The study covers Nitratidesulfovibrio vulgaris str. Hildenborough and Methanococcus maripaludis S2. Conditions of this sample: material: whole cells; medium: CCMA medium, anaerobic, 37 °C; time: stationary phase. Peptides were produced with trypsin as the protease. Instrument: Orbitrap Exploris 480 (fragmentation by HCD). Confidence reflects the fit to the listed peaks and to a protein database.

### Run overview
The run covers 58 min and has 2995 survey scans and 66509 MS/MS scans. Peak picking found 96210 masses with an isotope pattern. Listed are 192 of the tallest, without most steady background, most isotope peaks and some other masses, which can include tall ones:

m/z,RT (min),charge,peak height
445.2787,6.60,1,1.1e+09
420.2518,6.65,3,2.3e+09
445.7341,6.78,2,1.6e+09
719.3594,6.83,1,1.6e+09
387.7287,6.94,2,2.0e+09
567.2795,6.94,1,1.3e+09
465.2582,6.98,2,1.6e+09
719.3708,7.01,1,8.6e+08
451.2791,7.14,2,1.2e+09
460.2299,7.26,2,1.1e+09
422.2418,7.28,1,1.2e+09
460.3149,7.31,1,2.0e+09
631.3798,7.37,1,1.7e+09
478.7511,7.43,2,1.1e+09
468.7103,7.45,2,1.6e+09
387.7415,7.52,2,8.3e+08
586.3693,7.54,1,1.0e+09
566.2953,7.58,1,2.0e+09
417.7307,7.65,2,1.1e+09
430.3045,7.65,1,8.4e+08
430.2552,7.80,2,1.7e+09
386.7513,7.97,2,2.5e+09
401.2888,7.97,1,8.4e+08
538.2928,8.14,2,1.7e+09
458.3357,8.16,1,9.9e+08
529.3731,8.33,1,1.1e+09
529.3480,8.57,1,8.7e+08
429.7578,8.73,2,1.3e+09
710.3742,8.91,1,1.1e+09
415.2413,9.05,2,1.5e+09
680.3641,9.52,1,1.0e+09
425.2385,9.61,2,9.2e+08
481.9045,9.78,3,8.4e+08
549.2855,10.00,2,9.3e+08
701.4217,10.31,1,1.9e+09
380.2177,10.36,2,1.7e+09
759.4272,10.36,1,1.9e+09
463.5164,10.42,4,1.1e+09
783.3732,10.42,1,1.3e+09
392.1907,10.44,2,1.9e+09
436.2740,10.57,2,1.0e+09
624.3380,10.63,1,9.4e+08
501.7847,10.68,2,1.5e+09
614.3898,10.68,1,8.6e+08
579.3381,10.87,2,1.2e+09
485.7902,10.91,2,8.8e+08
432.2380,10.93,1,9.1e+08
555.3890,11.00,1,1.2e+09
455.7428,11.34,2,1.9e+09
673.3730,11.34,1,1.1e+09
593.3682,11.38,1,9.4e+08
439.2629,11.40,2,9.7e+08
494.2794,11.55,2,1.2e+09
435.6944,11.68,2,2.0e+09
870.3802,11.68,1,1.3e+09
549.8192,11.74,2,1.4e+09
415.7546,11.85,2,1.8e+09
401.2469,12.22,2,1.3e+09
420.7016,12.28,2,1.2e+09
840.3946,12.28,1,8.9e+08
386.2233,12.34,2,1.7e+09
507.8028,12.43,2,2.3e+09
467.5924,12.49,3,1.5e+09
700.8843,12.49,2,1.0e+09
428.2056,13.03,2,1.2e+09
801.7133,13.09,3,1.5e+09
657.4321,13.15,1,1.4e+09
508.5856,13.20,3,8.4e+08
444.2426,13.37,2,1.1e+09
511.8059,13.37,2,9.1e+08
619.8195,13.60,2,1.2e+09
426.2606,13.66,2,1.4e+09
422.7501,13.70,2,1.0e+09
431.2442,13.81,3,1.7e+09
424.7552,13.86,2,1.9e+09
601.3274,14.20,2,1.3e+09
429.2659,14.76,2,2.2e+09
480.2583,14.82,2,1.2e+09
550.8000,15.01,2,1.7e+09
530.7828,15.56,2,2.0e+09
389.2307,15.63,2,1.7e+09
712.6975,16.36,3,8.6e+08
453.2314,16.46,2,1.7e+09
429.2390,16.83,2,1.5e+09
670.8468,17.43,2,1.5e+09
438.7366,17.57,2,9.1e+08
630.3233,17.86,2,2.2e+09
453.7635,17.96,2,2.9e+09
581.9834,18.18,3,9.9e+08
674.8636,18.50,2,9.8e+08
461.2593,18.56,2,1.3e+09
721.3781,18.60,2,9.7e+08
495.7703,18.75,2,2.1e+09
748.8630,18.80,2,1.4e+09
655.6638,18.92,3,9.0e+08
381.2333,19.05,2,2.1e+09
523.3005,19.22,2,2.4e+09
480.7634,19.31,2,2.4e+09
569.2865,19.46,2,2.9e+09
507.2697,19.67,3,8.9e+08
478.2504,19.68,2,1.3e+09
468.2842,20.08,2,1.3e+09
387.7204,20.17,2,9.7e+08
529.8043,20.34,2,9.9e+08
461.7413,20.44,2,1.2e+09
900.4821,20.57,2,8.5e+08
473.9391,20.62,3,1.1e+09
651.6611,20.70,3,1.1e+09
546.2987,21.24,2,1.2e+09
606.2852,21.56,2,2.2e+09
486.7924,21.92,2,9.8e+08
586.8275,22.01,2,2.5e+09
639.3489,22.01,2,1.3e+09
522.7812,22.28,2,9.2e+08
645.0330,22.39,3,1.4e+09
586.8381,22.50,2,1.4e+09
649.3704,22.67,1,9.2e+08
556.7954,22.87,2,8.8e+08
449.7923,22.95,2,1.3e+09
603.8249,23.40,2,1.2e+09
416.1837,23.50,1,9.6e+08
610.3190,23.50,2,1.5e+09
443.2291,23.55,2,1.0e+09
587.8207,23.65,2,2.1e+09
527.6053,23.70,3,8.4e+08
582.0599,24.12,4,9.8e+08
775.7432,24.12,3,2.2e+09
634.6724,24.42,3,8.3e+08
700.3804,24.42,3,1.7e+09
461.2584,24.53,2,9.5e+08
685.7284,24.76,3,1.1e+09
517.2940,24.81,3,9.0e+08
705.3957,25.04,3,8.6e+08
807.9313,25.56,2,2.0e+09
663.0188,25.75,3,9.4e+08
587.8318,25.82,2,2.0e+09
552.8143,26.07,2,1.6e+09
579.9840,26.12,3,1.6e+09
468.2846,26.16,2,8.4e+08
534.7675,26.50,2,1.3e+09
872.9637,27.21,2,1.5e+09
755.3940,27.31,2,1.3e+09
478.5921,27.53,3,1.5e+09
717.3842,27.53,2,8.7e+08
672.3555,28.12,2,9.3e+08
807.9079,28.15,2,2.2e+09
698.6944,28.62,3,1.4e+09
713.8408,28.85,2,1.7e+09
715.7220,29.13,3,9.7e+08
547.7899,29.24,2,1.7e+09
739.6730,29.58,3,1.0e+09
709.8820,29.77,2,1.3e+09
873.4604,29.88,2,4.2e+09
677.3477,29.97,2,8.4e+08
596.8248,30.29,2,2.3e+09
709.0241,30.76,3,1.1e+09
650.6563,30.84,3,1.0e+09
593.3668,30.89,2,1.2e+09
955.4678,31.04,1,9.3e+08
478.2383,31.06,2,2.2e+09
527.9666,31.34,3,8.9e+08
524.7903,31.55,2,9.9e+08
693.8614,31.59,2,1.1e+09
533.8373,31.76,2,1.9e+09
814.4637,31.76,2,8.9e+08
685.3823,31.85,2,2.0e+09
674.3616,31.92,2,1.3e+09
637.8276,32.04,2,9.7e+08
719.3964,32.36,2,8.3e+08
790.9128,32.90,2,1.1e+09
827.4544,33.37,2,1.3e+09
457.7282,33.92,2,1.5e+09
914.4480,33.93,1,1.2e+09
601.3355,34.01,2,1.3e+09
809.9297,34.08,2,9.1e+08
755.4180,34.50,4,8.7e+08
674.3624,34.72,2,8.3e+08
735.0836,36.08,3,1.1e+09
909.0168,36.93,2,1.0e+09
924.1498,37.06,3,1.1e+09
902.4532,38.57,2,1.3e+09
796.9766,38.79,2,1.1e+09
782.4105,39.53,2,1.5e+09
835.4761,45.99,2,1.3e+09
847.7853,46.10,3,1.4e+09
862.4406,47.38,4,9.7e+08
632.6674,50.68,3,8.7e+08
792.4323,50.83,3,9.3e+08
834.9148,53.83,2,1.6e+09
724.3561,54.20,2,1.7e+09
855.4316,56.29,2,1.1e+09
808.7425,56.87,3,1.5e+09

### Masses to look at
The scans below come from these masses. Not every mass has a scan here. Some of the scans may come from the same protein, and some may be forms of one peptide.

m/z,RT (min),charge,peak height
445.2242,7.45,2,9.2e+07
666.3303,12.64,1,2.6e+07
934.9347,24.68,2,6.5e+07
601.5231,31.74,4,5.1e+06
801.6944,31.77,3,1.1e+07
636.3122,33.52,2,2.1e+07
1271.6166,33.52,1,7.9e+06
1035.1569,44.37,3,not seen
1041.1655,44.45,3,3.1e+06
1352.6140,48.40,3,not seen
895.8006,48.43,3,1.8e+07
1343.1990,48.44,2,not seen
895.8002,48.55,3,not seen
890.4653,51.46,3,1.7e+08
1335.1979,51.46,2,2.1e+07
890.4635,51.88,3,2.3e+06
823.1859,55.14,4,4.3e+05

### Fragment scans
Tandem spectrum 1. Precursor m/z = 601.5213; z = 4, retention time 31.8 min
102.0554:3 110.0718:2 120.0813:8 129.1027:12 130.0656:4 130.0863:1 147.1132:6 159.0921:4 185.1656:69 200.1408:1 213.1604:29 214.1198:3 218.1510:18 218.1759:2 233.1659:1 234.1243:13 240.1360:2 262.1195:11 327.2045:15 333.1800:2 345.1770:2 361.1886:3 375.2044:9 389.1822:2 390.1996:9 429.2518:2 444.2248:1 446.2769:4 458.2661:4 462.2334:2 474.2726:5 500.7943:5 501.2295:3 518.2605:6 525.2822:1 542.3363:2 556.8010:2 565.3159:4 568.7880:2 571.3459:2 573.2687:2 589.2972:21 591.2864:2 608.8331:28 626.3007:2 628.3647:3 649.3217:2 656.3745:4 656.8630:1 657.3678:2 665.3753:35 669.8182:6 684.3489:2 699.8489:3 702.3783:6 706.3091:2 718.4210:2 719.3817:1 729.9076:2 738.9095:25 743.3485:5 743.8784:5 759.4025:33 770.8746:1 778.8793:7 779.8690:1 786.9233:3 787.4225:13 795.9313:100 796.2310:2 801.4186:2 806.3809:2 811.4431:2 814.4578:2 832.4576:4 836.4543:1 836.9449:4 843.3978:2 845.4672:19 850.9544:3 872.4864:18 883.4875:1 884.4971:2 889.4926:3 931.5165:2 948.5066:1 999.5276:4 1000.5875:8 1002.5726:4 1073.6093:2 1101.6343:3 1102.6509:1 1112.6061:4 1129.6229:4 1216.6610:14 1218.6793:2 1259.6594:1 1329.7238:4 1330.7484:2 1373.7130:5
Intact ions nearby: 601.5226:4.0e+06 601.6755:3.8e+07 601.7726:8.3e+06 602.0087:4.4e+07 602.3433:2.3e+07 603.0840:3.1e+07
Candidate sequences:
1. WNSGSWEAFSDGMHSIAQQHK (confidence 90%)
Ion assignments:
102.0554,imm. E
110.0718,imm. H
120.0813,imm. F
129.1027,y1-H2O
130.0863,y1-NH3
147.1132,y1
159.0921,imm. W
568.7880,y10++
626.3007,y11++
669.8182,y12++
743.3485,y13++
778.8793,y14++
811.4431,y7
843.3978,y15++
948.5066,y8
Probable second peptide in the scan: LVNFLSEKLGIAQGDAK [z=3] - b2 213.1604, y2 218.1510, b3 327.2045, y3 333.1800, y4 390.1996, b4 474.2726, y5 518.2605, y6 589.2972, y7 702.3783, y8 759.4025, y9 872.4864, y10 1000.5875, b10 1101.6343, y11 1129.6229, y12 1216.6610

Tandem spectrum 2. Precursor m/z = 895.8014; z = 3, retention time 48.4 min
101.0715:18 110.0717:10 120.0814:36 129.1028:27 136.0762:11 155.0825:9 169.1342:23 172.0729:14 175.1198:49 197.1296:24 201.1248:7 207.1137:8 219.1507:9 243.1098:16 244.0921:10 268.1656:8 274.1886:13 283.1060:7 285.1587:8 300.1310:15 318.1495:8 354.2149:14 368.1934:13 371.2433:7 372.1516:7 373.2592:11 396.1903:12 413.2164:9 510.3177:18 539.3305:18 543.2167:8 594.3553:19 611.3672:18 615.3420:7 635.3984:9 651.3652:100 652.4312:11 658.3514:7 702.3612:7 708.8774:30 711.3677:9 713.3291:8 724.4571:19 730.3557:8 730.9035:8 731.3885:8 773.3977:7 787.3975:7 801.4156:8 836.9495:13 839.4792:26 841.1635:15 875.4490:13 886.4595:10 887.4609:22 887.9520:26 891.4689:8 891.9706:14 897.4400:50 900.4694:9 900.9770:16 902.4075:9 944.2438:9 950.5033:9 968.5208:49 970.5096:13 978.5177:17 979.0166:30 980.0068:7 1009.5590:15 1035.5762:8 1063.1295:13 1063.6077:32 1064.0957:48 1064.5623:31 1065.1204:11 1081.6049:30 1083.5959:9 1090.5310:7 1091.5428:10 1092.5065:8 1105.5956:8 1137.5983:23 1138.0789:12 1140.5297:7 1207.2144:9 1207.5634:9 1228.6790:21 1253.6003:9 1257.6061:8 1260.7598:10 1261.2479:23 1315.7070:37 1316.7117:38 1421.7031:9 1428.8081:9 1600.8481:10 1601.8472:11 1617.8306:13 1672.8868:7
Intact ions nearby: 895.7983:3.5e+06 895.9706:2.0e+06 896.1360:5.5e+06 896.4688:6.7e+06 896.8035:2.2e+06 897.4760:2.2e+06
Candidate sequences:
1. NGAGLM[+15.9949]GLGVQAGDISFIEDLTHVVR (confidence 99%)
Ion assignments:
101.0715,imm. Q
110.0717,imm. H
120.0814,imm. F
172.0729,b2
175.1198,y1
243.1098,b3
244.0921,int(AGD)
274.1886,y2
283.1060,b4-NH3
285.1587,int(GVQ)
300.1310,b4
318.1495,int(GLM[+15.9949])
354.2149,y6-NH3++
372.1516,int(QAGD)
373.2592,y3
396.1903,b5-NH3
413.2164,b5
510.3177,y4
543.2167,b6-NH3
611.3672,y5
658.3514,y11++
702.3612,a8
713.3291,b8-NH3
724.4571,y6
730.3557,b8
839.4792,y7
886.4595,b10
891.4689,y16-H2O++
891.9706,y16-NH3++
900.4694,y16++
900.9770,y16++ M+1
950.5033,y8-H2O
968.5208,y8
978.5177,y18++
979.0166,y18++ M+1
1063.6077,y9-H2O
1064.5623,y9-NH3
1081.6049,y9
1228.6790,y10
1257.6061,b14
1315.7070,y11
1316.7117,y11 M+1
1428.8081,y12
1600.8481,y14
1601.8472,y14 M+1

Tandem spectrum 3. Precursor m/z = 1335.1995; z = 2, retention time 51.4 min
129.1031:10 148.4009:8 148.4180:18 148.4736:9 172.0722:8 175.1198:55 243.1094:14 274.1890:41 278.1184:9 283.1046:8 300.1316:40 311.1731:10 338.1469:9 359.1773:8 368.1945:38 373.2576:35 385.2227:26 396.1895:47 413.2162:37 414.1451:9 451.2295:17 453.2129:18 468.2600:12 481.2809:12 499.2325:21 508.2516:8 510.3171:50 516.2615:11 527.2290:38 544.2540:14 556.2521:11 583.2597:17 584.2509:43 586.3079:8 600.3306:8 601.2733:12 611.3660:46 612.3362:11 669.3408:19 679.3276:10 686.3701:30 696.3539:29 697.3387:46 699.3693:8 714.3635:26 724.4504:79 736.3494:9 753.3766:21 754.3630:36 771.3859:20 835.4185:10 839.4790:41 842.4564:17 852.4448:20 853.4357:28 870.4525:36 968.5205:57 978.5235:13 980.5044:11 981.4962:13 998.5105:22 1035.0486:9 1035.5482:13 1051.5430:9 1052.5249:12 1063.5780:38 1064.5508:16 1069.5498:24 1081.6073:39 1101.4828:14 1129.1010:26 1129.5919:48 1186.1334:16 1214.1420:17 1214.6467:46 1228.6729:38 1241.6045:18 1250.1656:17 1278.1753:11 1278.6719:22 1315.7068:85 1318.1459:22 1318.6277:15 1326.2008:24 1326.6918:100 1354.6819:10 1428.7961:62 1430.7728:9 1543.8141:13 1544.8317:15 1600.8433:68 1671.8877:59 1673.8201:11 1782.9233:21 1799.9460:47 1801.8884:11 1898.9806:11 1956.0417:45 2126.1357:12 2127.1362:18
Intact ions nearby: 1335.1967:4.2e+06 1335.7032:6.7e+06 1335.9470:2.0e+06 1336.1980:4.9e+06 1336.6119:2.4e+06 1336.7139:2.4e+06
Against scan 2, the neutral mass is about 16.00 Da lighter. Recurring here: scan 2's y7, y8, y9, y10, y11, y12, y14 and y18++. Moved by the same mass: scan 2's b8 to 714.3635, b10 to 870.4525, b14 to 1241.6045.
Candidate sequences:
1. NGAGLMGLGVQAGDISFIEDLTHVVR (confidence 99%)
Ion assignments:
172.0722,b2
175.1198,y1
243.1094,b3
274.1890,y2
283.1046,b4-NH3
300.1316,b4
359.1773,int(GLMG)
373.2576,y3
385.2227,a5
396.1895,b5-NH3
413.2162,b5
510.3171,y4
516.2615,a6
527.2290,b6-NH3
544.2540,b6
584.2509,b7-NH3
601.2733,b7
611.3660,y5
686.3701,a8
696.3539,b8-H2O
697.3387,b8-NH3
714.3635,b8
724.4504,y6
753.3766,b9-H2O
754.3630,b9-NH3
771.3859,b9
839.4790,y7
842.4564,a10
852.4448,b10-H2O
853.4357,b10-NH3
870.4525,b10
968.5205,y8
978.5235,y18++
980.5044,b11-H2O
981.4962,b11-NH3
998.5105,b11
1035.0486,y19++
1035.5482,y19++ M+1
1051.5430,b12-H2O
1052.5249,b12-NH3
1063.5780,y20++
1069.5498,b12
1081.6073,y9
1129.1010,y21++
1214.1420,y23++
1214.6467,y23++ M+1
1228.6729,y10
1241.6045,b14
1278.1753,y25++
1278.6719,y25++ M+1
1315.7068,y11
1326.2008,precursor-H2O++
1326.6918,precursor-NH3++
1354.6819,b15
1428.7961,y12
1543.8141,y13
1600.8433,y14
1671.8877,y15
1782.9233,y16-NH3
1799.9460,y16
1956.0417,y18
2126.1357,y20
2127.1362,y20 M+1

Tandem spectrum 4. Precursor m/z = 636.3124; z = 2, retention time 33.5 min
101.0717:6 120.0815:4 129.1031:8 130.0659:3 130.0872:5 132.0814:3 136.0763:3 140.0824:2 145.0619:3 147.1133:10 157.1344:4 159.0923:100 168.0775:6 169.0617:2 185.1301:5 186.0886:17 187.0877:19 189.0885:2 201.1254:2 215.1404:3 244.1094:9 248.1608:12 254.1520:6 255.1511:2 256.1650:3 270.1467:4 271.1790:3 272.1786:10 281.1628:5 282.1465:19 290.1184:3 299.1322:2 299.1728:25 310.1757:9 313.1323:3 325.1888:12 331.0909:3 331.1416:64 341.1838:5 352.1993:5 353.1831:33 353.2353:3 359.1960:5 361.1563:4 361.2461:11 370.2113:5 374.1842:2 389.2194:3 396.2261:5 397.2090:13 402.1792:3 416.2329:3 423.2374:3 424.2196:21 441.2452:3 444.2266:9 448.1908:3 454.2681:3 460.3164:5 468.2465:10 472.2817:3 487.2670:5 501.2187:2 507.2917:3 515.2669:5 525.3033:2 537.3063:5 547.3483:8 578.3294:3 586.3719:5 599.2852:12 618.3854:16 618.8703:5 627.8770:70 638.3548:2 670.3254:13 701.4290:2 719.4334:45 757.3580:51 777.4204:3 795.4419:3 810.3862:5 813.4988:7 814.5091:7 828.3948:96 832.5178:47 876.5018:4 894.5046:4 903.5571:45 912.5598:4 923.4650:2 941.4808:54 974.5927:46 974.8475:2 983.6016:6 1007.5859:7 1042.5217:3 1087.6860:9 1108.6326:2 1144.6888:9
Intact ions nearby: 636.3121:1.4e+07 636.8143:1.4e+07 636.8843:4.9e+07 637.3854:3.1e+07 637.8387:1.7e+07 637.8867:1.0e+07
Candidate sequences:
1. SGWLASAMASYK (confidence 99%)
Ion assignments:
129.1031,y1-H2O
130.0872,y1-NH3
136.0763,imm. Y
145.0619,b2
147.1133,y1
159.0923,imm. W
290.1184,int(SAM)
310.1757,y2
313.1323,b3-H2O
331.1416,b3
361.1563,int(ASAM)
397.2090,y3
416.2329,a4
444.2266,b4
468.2465,y4
487.2670,a5
515.2669,b5
599.2852,y5
670.3254,y6
757.3580,y7
810.3862,y8-H2O
828.3948,y8
923.4650,y9-H2O
941.4808,y9
Probable second peptide in the scan: QGLAALTASVLTK [z=2] - b2 186.0886, y2 248.1608, b3 299.1728, y3 361.2461, b4 370.2113, b5 441.2452, y4 460.3164, y5 547.3483, y6 618.3854, y7 719.4334, y8 832.5178, y9 903.5571, y10 974.5927

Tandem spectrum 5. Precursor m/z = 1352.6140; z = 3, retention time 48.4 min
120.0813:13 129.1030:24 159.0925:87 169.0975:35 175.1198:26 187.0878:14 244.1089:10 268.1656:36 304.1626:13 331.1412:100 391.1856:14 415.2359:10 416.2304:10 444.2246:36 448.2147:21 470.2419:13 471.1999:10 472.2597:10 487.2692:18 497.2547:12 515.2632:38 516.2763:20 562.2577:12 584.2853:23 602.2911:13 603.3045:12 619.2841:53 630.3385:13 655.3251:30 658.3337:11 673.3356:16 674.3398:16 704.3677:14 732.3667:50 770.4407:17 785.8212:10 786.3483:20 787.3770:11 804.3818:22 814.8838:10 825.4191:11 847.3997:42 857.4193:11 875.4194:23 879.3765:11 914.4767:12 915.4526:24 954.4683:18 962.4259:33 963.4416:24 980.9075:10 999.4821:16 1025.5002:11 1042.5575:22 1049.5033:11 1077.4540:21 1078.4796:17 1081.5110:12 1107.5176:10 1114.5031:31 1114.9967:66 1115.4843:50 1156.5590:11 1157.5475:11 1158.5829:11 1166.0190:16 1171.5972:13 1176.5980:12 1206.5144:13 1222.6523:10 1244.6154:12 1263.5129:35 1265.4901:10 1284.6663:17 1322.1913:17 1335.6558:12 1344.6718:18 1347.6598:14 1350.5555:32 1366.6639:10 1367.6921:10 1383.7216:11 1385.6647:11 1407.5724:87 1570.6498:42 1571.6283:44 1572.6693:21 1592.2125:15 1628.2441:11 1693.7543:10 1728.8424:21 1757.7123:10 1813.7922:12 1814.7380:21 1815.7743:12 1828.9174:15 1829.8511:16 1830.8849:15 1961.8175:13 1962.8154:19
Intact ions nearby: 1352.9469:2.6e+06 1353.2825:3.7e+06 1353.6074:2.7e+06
Compared with scan 4, this peptide measures about 2784.21 Da heavier. Shared peaks include scan 4's b3, b4 and b5.
Candidate sequences:
1. SGWLASAMASYKLDM[+15.9949]VTPAVFGWYGSGEDDDLGNGSER (confidence 99%)
Ion assignments:
120.0813,imm. F
159.0925,imm. W
169.0975,int(PA)
175.1198,y1
244.1089,int(GW)
268.1656,int(PAV)
304.1626,y2
331.1412,b3
415.2359,int(PAVF)
416.2304,a4
444.2246,b4
448.2147,y4
472.2597,int(PAVFG)
487.2692,a5
497.2547,b5-H2O
515.2632,b5
562.2577,y5
584.2853,b6-H2O
602.2911,b6
619.2841,y6
655.3251,b7-H2O
658.3337,int(PAVFGW)
673.3356,b7
732.3667,y7
785.8212,y15++
786.3483,b8-H2O
804.3818,b8
814.8838,b15++
847.3997,y8
875.4194,b9
954.4683,b18-H2O++
962.4259,b10
963.4416,b18++
980.9075,y18++
1077.4540,y10
1263.5129,y12
1350.5555,y13
1366.6639,b13
1407.5724,y14
1570.6498,y15

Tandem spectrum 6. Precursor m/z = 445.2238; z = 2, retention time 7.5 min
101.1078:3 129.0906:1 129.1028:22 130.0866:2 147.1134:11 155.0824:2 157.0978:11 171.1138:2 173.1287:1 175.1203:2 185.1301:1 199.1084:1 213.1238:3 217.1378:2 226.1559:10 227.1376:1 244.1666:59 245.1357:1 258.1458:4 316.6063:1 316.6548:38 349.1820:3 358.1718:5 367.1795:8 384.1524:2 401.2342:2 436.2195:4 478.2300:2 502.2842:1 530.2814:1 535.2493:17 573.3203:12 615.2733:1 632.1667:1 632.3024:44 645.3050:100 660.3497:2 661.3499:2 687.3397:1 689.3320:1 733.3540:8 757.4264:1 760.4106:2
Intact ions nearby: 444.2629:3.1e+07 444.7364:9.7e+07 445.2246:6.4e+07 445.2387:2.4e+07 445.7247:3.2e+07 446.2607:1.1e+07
Candidate sequences:
1. GVTPGESSR (confidence 99%)
Ion assignments:
129.1028,a2
155.0824,int(PG)
157.0978,b2
171.1138,int(TP-CO)
175.1203,y1
199.1084,int(TP)
258.1458,b3
316.6548,y6++
349.1820,y3
358.1718,y7-H2O++
367.1795,y7++
436.2195,precursor-H2O++
478.2300,y4
535.2493,y5
615.2733,y6-NH3
632.3024,y6
733.3540,y7

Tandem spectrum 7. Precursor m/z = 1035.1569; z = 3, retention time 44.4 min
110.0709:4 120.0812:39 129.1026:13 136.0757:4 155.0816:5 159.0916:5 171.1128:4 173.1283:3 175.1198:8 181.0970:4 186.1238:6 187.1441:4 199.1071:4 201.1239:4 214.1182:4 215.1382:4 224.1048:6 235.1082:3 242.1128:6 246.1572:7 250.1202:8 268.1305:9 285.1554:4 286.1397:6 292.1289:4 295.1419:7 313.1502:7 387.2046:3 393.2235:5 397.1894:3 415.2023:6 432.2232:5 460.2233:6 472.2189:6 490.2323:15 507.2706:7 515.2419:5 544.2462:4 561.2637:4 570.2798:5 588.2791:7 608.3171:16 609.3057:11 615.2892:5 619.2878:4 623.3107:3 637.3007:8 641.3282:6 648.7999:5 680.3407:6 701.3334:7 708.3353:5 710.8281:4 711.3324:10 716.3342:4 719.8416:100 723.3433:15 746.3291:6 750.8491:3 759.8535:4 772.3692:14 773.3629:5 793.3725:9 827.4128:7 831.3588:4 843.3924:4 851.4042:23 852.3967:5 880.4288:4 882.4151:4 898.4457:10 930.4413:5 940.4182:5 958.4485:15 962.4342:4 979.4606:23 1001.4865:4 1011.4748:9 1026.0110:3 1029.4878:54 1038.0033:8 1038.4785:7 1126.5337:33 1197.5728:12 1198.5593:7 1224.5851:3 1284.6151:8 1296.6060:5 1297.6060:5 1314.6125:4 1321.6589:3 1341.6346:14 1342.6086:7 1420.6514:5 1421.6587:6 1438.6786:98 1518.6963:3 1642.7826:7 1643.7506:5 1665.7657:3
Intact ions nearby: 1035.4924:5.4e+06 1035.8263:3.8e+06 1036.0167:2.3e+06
Candidate sequences:
1. MPSVSAQAWAPTSFGFPGSAFQQDTNFAR (confidence 99%)
Ion assignments:
120.0812,imm. F
155.0816,int(PG)
159.0916,imm. W
171.1128,int(PT-CO)
175.1198,y1
181.0970,int(PT-H2O)
199.1071,int(PT)
224.1048,int(PGS-H2O)
235.1082,int(SF)
242.1128,int(PGS)
246.1572,y2
268.1305,int(PTS-H2O)
286.1397,int(PTS)
292.1289,int(SFG)
313.1502,int(PGSA)
387.2046,a4
393.2235,y3
397.1894,b4-H2O
415.2023,b4
460.2233,int(PGSAF)
490.2323,y8++
507.2706,y4
588.2791,int(PGSAFQ)
608.3171,y5
637.3007,int(PTSFGF)
701.3334,b7
710.8281,y13-H2O++
711.3324,y13-NH3++
719.8416,y13++
723.3433,y6
772.3692,b8
793.3725,y14++
851.4042,y7
958.4485,b9
962.4342,y8-NH3
979.4606,y8
1001.4865,a10
1011.4748,b10-H2O
1029.4878,b10
1038.0033,y19++
1126.5337,b11
1197.5728,y10
1284.6151,y11
1296.6060,b13-H2O
1297.6060,b13-NH3
1314.6125,b13
1341.6346,y12
1420.6514,y13-H2O
1421.6587,y13-NH3
1438.6786,y13
1518.6963,b15
1642.7826,y15
1665.7657,b16

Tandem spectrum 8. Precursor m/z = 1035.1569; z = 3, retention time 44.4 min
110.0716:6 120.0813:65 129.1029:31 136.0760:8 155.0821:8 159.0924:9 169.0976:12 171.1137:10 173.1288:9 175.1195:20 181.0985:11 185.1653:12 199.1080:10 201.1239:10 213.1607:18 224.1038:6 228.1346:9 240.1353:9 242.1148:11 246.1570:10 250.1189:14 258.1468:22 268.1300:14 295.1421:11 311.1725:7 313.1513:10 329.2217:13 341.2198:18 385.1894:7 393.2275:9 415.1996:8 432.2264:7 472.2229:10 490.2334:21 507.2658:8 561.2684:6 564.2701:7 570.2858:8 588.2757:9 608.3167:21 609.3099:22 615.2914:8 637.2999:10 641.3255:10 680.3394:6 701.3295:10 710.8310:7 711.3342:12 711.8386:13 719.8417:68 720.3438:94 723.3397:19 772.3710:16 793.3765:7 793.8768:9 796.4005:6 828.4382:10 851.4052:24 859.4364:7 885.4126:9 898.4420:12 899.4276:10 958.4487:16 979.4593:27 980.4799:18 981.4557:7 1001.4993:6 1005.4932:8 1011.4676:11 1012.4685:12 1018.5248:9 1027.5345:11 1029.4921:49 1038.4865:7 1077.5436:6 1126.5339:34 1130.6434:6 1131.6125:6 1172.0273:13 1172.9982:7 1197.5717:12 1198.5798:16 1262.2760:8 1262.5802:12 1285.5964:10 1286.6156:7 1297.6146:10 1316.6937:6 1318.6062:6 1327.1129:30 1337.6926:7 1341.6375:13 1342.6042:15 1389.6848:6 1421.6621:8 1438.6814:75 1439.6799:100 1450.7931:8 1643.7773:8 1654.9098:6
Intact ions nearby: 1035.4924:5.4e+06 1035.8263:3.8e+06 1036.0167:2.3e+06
Same precursor as scan 7 and at about the same time. Recurring here: scan 7's y7, y8, y8++, y10, y12, y13, y13++ and y14++.
Candidate sequences:
1. MPSVSAQAWAPTSFGFPGSAFQQDTNFAR (confidence 99%)
Ion assignments:
120.0813,imm. F
159.0924,imm. W
175.1195,y1
224.1038,int(PGS-H2O)
240.1353,int(VSA-H2O)
242.1148,int(PGS)
246.1570,y2
258.1468,int(VSA)
313.1513,int(PGSA)
393.2275,y3
415.1996,b4
490.2334,y8++
507.2658,y4
588.2757,int(PGSAFQ)
608.3167,y5
637.2999,int(PTSFGF)
701.3295,b7
710.8310,y13-H2O++
711.3342,y13-NH3++
711.8386,y13-NH3++ M+1
719.8417,y13++
720.3438,y13++ M+1
723.3397,y6
772.3710,b8
793.3765,y14++
793.8768,y14++ M+1
851.4052,y7
958.4487,b9
979.4593,y8
1011.4676,b10-H2O
1012.4685,b10-NH3
1029.4921,b10
1126.5339,b11
1197.5717,y10
1198.5798,y10 M+1
1341.6375,y12
1421.6621,y13-NH3
1438.6814,y13
1439.6799,y13 M+1

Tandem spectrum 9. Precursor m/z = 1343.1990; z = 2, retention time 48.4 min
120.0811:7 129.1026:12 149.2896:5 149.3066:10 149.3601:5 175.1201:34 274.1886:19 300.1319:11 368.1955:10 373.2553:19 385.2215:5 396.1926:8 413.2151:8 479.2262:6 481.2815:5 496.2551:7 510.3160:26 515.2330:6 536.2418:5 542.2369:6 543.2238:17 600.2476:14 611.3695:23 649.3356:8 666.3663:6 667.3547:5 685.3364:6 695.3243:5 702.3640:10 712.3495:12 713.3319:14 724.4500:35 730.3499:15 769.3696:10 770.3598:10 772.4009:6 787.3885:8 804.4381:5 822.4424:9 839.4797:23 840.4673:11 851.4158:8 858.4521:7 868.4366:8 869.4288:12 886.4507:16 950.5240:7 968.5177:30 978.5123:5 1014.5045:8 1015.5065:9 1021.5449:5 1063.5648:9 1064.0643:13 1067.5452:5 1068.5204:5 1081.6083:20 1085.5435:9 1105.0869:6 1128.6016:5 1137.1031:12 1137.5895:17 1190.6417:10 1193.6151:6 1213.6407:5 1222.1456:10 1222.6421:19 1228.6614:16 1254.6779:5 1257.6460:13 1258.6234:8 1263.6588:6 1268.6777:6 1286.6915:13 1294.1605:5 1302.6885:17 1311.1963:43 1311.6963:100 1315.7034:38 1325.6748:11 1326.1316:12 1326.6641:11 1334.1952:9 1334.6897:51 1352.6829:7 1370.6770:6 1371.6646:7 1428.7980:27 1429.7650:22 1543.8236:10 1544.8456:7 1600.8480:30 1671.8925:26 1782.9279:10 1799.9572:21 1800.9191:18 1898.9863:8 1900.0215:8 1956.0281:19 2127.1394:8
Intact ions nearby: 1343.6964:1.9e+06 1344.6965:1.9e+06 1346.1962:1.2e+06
The same neutral mass as scan 2, at another charge and at about the same time. Recurring here: scan 2's y7, y8, y9, y10, y11, y12, y14 and y18++.
Candidate sequences:
1. NGAGLM[+15.9949]GLGVQAGDISFIEDLTHVVR (confidence 99%)
Ion assignments:
120.0811,imm. F
175.1201,y1
274.1886,y2
300.1319,b4
373.2553,y3
385.2215,a5
396.1926,b5-NH3
413.2151,b5
496.2551,b6-CH4SO
510.3160,y4
542.2369,b6-H2O
543.2238,b6-NH3
600.2476,b7-NH3
611.3695,y5
702.3640,a8
712.3495,b8-H2O
713.3319,b8-NH3
724.4500,y6
730.3499,b8
769.3696,b9-H2O
770.3598,b9-NH3
772.4009,y13++
787.3885,b9
822.4424,y7-NH3
839.4797,y7
858.4521,a10
868.4366,b10-H2O
869.4288,b10-NH3
886.4507,b10
950.5240,y8-H2O
968.5177,y8
978.5123,y18++
1014.5045,b11
1015.5065,b11 M+1
1021.5449,b12-CH4SO
1063.5648,y20++
1064.0643,y20++ M+1
1067.5452,b12-H2O
1068.5204,b12-NH3
1081.6083,y9
1085.5435,b12
1105.0869,y21-CH4SO++
1137.1031,y21++
1193.6151,y22++
1213.6407,y23-NH3++
1222.1456,y23++
1222.6421,y23++ M+1
1228.6614,y10
1257.6460,y24++
1311.1963,precursor-CH4SO++
1311.6963,precursor-CH4SO++ M+1
1315.7034,y11
1334.1952,precursor-H2O++
1334.6897,precursor-NH3++
1352.6829,b15-H2O
1370.6770,b15
1428.7980,y12
1543.8236,y13
1600.8480,y14
1671.8925,y15
1782.9279,y16-NH3
1799.9572,y16
1898.9863,y17
1956.0281,y18

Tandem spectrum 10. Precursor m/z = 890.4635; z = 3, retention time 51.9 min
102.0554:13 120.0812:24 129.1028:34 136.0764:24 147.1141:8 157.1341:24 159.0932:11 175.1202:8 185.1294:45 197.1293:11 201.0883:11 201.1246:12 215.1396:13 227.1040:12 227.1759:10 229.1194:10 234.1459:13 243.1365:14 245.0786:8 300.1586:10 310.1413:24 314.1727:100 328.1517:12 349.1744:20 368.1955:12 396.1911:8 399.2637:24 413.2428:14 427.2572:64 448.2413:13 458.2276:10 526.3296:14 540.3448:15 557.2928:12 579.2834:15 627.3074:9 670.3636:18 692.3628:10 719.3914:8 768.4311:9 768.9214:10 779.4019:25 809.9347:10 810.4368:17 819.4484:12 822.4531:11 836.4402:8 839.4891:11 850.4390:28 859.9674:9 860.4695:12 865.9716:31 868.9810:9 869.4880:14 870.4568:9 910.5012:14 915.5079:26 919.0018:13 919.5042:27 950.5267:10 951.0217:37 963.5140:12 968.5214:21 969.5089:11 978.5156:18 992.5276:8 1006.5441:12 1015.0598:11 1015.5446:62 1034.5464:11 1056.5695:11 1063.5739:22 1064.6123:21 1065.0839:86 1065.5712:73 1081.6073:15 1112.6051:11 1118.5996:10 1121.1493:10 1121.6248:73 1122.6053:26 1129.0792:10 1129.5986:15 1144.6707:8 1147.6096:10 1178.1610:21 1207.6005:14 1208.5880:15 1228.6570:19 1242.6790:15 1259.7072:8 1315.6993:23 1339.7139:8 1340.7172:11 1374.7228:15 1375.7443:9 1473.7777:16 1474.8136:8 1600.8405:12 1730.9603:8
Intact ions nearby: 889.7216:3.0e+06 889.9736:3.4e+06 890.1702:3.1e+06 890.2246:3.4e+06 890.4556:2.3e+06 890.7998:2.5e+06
Same neutral mass as scan 3, at another charge. Recurring here: that scan's y8, y9, y10, y11, y14, y18++, y20++ and y21++.
Candidate sequences:
1. NGAGLMGLGVQAGDISFIEDLTHVVR (confidence 90%)
Ion assignments:
102.0554,imm. E
120.0812,imm. F
175.1202,y1
396.1911,b5-NH3
822.4531,y7-NH3
836.4402,y15++
839.4891,y7
870.4568,b10
968.5214,y8
969.5089,y18-H2O++
978.5156,y18++
1063.5739,y20++
1081.6073,y9
1129.0792,y21++
1228.6570,y10
1315.6993,y11
1600.8405,y14
Probable second peptide in the scan: ISATIVKHAMTADPVTVTPETAIDEIASLMVDSK [z=4] - y1 147.1141, b2 201.1246, y2 234.1459, y3 349.1744, y4 448.2413, y5 579.2834, y7 779.4019, y8 850.4390, y11 1207.6005, b13 1339.7139

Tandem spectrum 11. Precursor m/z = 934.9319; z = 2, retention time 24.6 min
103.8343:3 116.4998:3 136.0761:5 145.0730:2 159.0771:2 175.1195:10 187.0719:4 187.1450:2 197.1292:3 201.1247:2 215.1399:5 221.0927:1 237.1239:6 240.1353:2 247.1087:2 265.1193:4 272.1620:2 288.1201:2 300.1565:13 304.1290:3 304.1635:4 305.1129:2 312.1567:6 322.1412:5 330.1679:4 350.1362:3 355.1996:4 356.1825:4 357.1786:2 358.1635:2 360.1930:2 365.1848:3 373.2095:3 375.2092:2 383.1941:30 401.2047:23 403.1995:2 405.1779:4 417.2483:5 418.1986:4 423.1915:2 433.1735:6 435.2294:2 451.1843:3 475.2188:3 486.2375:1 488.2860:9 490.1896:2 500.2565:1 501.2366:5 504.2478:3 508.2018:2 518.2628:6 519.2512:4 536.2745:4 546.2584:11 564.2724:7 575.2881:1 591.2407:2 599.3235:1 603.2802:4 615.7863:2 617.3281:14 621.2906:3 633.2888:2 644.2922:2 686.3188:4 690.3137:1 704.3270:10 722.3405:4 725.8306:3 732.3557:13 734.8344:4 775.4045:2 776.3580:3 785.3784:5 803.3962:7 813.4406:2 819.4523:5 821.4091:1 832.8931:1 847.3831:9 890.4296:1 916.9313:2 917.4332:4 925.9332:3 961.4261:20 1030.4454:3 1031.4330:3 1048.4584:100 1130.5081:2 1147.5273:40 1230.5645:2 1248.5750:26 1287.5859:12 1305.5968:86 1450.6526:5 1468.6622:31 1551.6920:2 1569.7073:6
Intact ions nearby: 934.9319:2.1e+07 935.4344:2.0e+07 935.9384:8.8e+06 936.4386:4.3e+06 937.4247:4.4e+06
Candidate sequences:
1. ADLTYGTVSNDDEALER (confidence 99%)
Ion assignments:
136.0761,imm. Y
159.0771,a2
175.1195,y1
187.0719,b2
187.1450,int(LT-CO)
197.1292,int(LT-H2O)
201.1247,int(TV)
215.1399,int(LT)
221.0927,int(YG)
237.1239,int(TY-CO)
247.1087,int(TY-H2O)
265.1193,int(TY)
272.1620,a3
300.1565,b3
304.1290,int(TYG-H2O)
304.1635,y2
312.1567,int(DLT-H2O)
322.1412,int(TYG)
330.1679,int(DLT)
373.2095,a4
383.1941,b4-H2O
401.2047,b4
417.2483,y3
423.1915,int(TYGT)
488.2860,y4
536.2745,a5
546.2584,b5-H2O
564.2724,b5
599.3235,y5-H2O
603.2802,b6-H2O
615.7863,y11-H2O++
617.3281,y5
621.2906,b6
644.2922,y12-H2O++
704.3270,b7-H2O
722.3405,b7
725.8306,y13-H2O++
732.3557,y6
734.8344,y13++
776.3580,y14-H2O++
803.3962,b8-H2O
821.4091,b8
832.8931,y15-H2O++
847.3831,y7
890.4296,b9-H2O
925.9332,precursor-H2O++
961.4261,y8
1030.4454,y9-H2O
1031.4330,y9-NH3
1048.4584,y9
1130.5081,y10-NH3
1147.5273,y10
1230.5645,y11-H2O
1248.5750,y11
1287.5859,y12-H2O
1305.5968,y12
1450.6526,y13-H2O
1468.6622,y13
1551.6920,y14-H2O
1569.7073,y14

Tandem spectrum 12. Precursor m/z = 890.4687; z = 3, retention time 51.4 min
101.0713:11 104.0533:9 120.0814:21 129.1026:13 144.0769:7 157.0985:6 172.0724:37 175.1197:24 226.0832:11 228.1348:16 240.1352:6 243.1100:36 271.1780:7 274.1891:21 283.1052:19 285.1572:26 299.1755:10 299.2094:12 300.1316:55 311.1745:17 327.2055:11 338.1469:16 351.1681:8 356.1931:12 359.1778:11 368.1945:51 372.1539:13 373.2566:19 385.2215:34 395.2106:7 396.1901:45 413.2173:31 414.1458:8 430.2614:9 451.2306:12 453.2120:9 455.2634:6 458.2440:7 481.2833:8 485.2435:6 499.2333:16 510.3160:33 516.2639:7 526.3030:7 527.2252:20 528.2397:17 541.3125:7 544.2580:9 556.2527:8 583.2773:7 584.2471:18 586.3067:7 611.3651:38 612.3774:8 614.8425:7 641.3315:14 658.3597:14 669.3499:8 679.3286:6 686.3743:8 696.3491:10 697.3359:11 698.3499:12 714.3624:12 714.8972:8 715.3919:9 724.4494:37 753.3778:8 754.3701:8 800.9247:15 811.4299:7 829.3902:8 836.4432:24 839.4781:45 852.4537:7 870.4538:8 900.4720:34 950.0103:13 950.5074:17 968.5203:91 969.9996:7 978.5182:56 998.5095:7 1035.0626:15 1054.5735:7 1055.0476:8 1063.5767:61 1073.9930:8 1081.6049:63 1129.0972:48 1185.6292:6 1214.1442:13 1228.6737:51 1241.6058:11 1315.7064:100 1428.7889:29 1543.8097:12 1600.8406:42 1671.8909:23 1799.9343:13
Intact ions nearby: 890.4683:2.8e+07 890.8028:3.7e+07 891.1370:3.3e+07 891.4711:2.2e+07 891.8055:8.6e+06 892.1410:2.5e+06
Same neutral mass as scan 3, in a different charge state and at about the same time. Shared peaks include that scan's y14, y15, y16, y18++, y19++, y20++, y21++ and y23++.
Candidate sequences:
1. NGAGLMGLGVQAGDISFIEDLTHVVR (confidence 99%)
Ion assignments:
101.0713,imm. Q
104.0533,imm. M
120.0814,imm. F
129.1026,int(GV-CO)
144.0769,a2
157.0985,int(GV)
172.0724,b2
175.1197,y1
226.0832,b3-NH3
228.1348,int(VQ)
243.1100,b3
274.1891,y2
283.1052,b4-NH3
285.1572,int(GVQ)
300.1316,b4
327.2055,int(GLGV)
356.1931,int(GVQA)
359.1778,int(GLMG)
372.1539,int(QAGD)
373.2566,y3
385.2215,a5
396.1901,b5-NH3
413.2173,b5
510.3160,y4
516.2639,a6
527.2252,b6-NH3
544.2580,b6
584.2471,b7-NH3
611.3651,y5
614.8425,y10++
658.3597,y11++
696.3491,b8-H2O
697.3359,b8-NH3
714.3624,b8
714.8972,y12++
724.4494,y6
753.3778,b9-H2O
800.9247,y14++
836.4432,y15++
839.4781,y7
852.4537,y25+++
870.4538,b10
900.4720,y16++
950.0103,y17++
950.5074,y8-H2O
968.5203,y8
969.9996,y18-NH3++
978.5182,y18++
998.5095,b11
1035.0626,y19++
1054.5735,y20-H2O++
1055.0476,y20-NH3++
1063.5767,y20++
1081.6049,y9
1129.0972,y21++
1185.6292,y22++
1214.1442,y23++
1228.6737,y10
1241.6058,b14
1315.7064,y11
1428.7889,y12
1543.8097,y13
1600.8406,y14
1671.8909,y15
1799.9343,y16

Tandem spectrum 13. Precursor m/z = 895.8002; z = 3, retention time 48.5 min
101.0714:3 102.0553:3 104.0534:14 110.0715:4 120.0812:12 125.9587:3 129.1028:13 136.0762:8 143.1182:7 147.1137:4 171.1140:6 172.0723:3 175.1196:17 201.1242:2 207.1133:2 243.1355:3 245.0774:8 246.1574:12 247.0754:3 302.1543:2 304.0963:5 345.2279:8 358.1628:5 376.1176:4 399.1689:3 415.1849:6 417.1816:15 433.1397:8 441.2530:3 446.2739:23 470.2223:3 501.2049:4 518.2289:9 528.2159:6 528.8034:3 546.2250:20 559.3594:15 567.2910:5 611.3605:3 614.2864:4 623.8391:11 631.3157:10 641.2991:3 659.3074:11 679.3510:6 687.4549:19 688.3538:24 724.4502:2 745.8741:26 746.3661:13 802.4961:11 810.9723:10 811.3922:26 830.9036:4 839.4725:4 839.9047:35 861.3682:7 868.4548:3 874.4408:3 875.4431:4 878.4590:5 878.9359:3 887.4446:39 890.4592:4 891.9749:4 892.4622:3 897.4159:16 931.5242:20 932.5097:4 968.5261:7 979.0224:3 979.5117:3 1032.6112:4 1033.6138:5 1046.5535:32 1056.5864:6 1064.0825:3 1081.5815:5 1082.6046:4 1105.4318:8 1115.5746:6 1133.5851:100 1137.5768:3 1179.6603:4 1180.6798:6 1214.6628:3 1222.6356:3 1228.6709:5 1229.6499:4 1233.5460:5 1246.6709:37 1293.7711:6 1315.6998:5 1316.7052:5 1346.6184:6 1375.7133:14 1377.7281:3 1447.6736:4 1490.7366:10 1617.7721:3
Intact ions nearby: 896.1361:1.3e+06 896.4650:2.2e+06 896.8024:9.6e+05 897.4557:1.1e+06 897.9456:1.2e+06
Same precursor as scan 2 and at about the same time. Recurring here: scan 2's y1, y5, y6, y7, y8, y9, y10 and y11.
Candidate sequences:
1. NGAGLM[+15.9949]GLGVQAGDISFIEDLTHVVR (confidence 90%)
Ion assignments:
101.0714,imm. Q
102.0553,imm. E
104.0534,imm. M
110.0715,imm. H
120.0812,imm. F
172.0723,b2
175.1196,y1
611.3605,y5
724.4502,y6
839.4725,y7
968.5261,y8
1081.5815,y9
1228.6709,y10
1315.6998,y11
1316.7052,y11 M+1

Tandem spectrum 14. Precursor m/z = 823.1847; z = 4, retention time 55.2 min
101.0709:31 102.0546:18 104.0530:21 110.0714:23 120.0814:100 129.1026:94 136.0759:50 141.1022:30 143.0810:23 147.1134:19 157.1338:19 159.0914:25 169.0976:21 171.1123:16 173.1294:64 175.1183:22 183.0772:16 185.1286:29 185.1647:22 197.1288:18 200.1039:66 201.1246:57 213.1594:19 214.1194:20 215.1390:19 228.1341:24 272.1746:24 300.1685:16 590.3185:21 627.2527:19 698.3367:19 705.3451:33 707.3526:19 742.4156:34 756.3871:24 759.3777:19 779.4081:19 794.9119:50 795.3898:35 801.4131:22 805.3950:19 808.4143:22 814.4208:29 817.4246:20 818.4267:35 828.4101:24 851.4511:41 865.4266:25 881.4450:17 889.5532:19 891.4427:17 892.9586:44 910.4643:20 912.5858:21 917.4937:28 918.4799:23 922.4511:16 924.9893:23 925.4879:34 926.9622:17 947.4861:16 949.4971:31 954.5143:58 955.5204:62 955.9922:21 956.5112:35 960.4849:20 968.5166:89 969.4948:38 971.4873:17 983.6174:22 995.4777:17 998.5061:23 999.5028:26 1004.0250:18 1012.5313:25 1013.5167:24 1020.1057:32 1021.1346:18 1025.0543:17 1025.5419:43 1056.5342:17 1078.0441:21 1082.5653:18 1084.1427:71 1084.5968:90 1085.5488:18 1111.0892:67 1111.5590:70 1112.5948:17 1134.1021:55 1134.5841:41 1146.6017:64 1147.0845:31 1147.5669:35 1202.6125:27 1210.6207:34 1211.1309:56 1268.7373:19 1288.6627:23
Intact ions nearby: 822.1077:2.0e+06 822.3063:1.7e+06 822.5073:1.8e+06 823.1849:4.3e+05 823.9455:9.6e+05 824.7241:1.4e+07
Against scan 3, this peptide measures about 620.33 Da heavier. Shared peaks include scan 3's b11 and y1. Moved by the same mass, divided by the ion's charge: that scan's y18++ to 1288.6627 (y23++ here).
Candidate sequences:
1. NGAGLMGLGVQAGDISFIEDLTHVVRVAYMR (confidence 90%)
Ion assignments:
101.0709,imm. Q
102.0546,imm. E
104.0530,imm. M
110.0714,imm. H
120.0814,imm. F
136.0759,imm. Y
175.1183,y1
228.1341,int(GLG)
794.9119,y13++
851.4511,y14++
917.4937,b27+++
924.9893,y15++
925.4879,y15++ M+1
968.5166,y16++
998.5061,b11
999.5028,b11 M+1
1025.0543,y17++
1082.5653,y18++
1111.0892,y19++
1146.6017,y20++
1210.6207,y21++
1211.1309,y21++ M+1
1288.6627,y23++

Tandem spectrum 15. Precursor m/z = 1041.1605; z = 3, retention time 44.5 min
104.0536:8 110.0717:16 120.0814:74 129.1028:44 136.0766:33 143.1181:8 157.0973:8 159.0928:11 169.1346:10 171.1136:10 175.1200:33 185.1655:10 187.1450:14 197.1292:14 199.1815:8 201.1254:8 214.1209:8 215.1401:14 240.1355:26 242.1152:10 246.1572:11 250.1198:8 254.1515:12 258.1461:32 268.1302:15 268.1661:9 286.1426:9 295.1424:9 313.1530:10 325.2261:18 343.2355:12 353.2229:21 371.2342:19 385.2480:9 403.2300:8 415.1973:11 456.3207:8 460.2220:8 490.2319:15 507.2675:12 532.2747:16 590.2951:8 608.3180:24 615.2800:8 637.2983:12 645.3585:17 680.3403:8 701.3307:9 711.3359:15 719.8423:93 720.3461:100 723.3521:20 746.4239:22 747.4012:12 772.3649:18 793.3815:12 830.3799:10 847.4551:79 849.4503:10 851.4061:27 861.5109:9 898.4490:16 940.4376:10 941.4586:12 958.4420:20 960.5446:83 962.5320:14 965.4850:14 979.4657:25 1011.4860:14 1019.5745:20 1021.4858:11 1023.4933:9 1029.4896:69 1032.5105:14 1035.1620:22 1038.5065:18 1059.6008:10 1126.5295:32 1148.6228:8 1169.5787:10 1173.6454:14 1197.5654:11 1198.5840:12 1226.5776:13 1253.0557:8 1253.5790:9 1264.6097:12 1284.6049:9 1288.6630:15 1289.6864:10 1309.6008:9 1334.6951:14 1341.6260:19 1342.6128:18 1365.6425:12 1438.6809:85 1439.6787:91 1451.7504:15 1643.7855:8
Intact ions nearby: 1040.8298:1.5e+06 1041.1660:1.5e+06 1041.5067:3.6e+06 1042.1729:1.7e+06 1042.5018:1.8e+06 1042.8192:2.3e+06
Candidate sequences:
1. MPSVSAQAWAP[+15.9949]TSFGFPGSAFQQDTNFAR via the M+2 peak (confidence 99%)
Ion assignments:
104.0536,imm. M
120.0814,imm. F
159.0928,imm. W
175.1200,y1
240.1355,int(VSA-H2O)
242.1152,int(PGS)
246.1572,y2
258.1461,int(VSA)
268.1302,int(AP[+15.9949]T-H2O)
286.1426,int(AP[+15.9949]T)
313.1530,int(PGSA)
415.1973,b4
460.2220,int(PGSAF)
490.2319,y8++
507.2675,y4
608.3180,y5
701.3307,b7
711.3359,y13-NH3++
719.8423,y13++
720.3461,y13++ M+1
723.3521,y6
772.3649,b8
793.3815,y14++
851.4061,y7
940.4376,b9-H2O
958.4420,b9
979.4657,y8
1011.4860,b10-H2O
1029.4896,b10
1126.5295,y9
1197.5654,y10
1284.6049,y11
1309.6008,y24++
1341.6260,y12
1438.6809,y13
1439.6787,y13 M+1

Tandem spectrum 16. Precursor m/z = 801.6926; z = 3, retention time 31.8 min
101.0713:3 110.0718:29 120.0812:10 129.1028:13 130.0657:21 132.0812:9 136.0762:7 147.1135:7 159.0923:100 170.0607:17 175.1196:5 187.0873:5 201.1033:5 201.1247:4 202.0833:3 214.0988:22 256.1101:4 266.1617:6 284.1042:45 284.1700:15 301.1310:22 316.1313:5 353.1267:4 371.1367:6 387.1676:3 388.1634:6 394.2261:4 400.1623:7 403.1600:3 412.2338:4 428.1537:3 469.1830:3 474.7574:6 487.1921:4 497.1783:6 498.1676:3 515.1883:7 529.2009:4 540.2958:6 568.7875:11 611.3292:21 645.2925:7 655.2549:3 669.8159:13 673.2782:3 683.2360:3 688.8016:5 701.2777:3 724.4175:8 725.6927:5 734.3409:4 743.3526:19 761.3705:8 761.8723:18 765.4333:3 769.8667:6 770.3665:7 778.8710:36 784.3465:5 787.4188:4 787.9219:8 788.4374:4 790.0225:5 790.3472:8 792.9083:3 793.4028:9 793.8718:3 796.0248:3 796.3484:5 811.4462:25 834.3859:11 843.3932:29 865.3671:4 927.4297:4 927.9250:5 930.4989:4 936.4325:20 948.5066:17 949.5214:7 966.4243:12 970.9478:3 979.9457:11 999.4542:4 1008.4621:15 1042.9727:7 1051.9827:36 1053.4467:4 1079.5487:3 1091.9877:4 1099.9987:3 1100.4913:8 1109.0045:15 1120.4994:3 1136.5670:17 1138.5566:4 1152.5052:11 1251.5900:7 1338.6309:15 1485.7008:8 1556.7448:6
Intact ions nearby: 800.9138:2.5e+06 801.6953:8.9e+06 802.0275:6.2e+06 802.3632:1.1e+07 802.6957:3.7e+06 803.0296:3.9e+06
The same neutral mass as scan 1, at another charge and at about the same time. Shared peaks include scan 1's y1, y7, y8, y10++, y12++, y13++, y14++ and y15++.
Candidate sequences:
1. WNSGSWEAFSDGMHSIAQQHK (confidence 99%)
Ion assignments:
101.0713,imm. Q
110.0718,imm. H
120.0812,imm. F
129.1028,y1-H2O
147.1135,y1
159.0923,imm. W
201.1247,int(SI)
202.0833,int(NS)
266.1617,y2-H2O
284.1042,b2-NH3
284.1700,y2
301.1310,b2
316.1313,int(WE)
371.1367,b3-NH3
387.1676,int(WEA)
388.1634,b3
403.1600,int(SWE)
412.2338,y3
428.1537,b4-NH3
474.7574,y8++
515.1883,b5-NH3
540.2958,y4
568.7875,y10++
611.3292,y5
669.8159,y12++
701.2777,b6-NH3
724.4175,y6
734.3409,y13-H2O++
743.3526,y13++
769.8667,y14-H2O++
770.3665,y14-NH3++
778.8710,y14++
796.0248,precursor-NH3+++
811.4462,y7
834.3859,y15-H2O++
843.3932,y15++
927.4297,y16-H2O++
927.9250,y16-NH3++
930.4989,y8-H2O
936.4325,y16++
948.5066,y8
970.9478,y17-H2O++
979.9457,y17++
999.4542,y18-H2O++
1008.4621,y18++
1042.9727,y19-H2O++
1051.9827,y19++
1079.5487,y9
1099.9987,y20-H2O++
1100.4913,y20-NH3++
1109.0045,y20++
1136.5670,y10
1251.5900,y11
1338.6309,y12
1485.7008,y13
1556.7448,y14

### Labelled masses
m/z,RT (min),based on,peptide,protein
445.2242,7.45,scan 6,GVTPGESSR,Porin (Q72FE1)
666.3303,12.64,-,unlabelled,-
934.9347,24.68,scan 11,ADLTYGTVSNDDEALER,Porin (Q72FE1)
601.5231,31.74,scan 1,WNSGSWEAFSDGMHSIAQQHK,Porin (Q72FE1)
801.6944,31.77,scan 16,WNSGSWEAFSDGMHSIAQQHK,Porin (Q72FE1)
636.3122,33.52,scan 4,SGWLASAMASYK,Porin (Q72FE1)
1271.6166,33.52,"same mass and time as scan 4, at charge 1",SGWLASAMASYK,Porin (Q72FE1)
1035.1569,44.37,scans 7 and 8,MPSVSAQAWAPTSFGFPGSAFQQDTNFAR,Porin (Q72FE1)
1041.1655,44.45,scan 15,MPSVSAQAWAP[+15.9949]TSFGFPGSAFQQDTNFAR via the M+2 peak,Porin (Q72FE1)
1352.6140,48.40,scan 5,SGWLASAMASYKLDM[+15.9949]VTPAVFGWYGSGEDDDLGNGSER,Porin (Q72FE1)
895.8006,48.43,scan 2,NGAGLM[+15.9949]GLGVQAGDISFIEDLTHVVR,Porin (Q72FE1)
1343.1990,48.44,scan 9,NGAGLM[+15.9949]GLGVQAGDISFIEDLTHVVR,Porin (Q72FE1)
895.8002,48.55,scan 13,NGAGLM[+15.9949]GLGVQAGDISFIEDLTHVVR,Porin (Q72FE1)
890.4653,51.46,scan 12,NGAGLMGLGVQAGDISFIEDLTHVVR,Porin (Q72FE1)
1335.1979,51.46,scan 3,NGAGLMGLGVQAGDISFIEDLTHVVR,Porin (Q72FE1)
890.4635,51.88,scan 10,NGAGLMGLGVQAGDISFIEDLTHVVR,Porin (Q72FE1)
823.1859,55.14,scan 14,NGAGLMGLGVQAGDISFIEDLTHVVRVAYMR,Porin (Q72FE1)

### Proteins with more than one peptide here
- Scans 1, 2, 3, 4, 5, 6, 7, 8, 9, 10, 11, 12, 13, 14, 15 and 16: 8 peptides of Porin (DVU_0273, Q72FE1, Nitratidesulfovibrio vulgaris). These scans cover residues 255-284 and 304-418 of its 505 residues.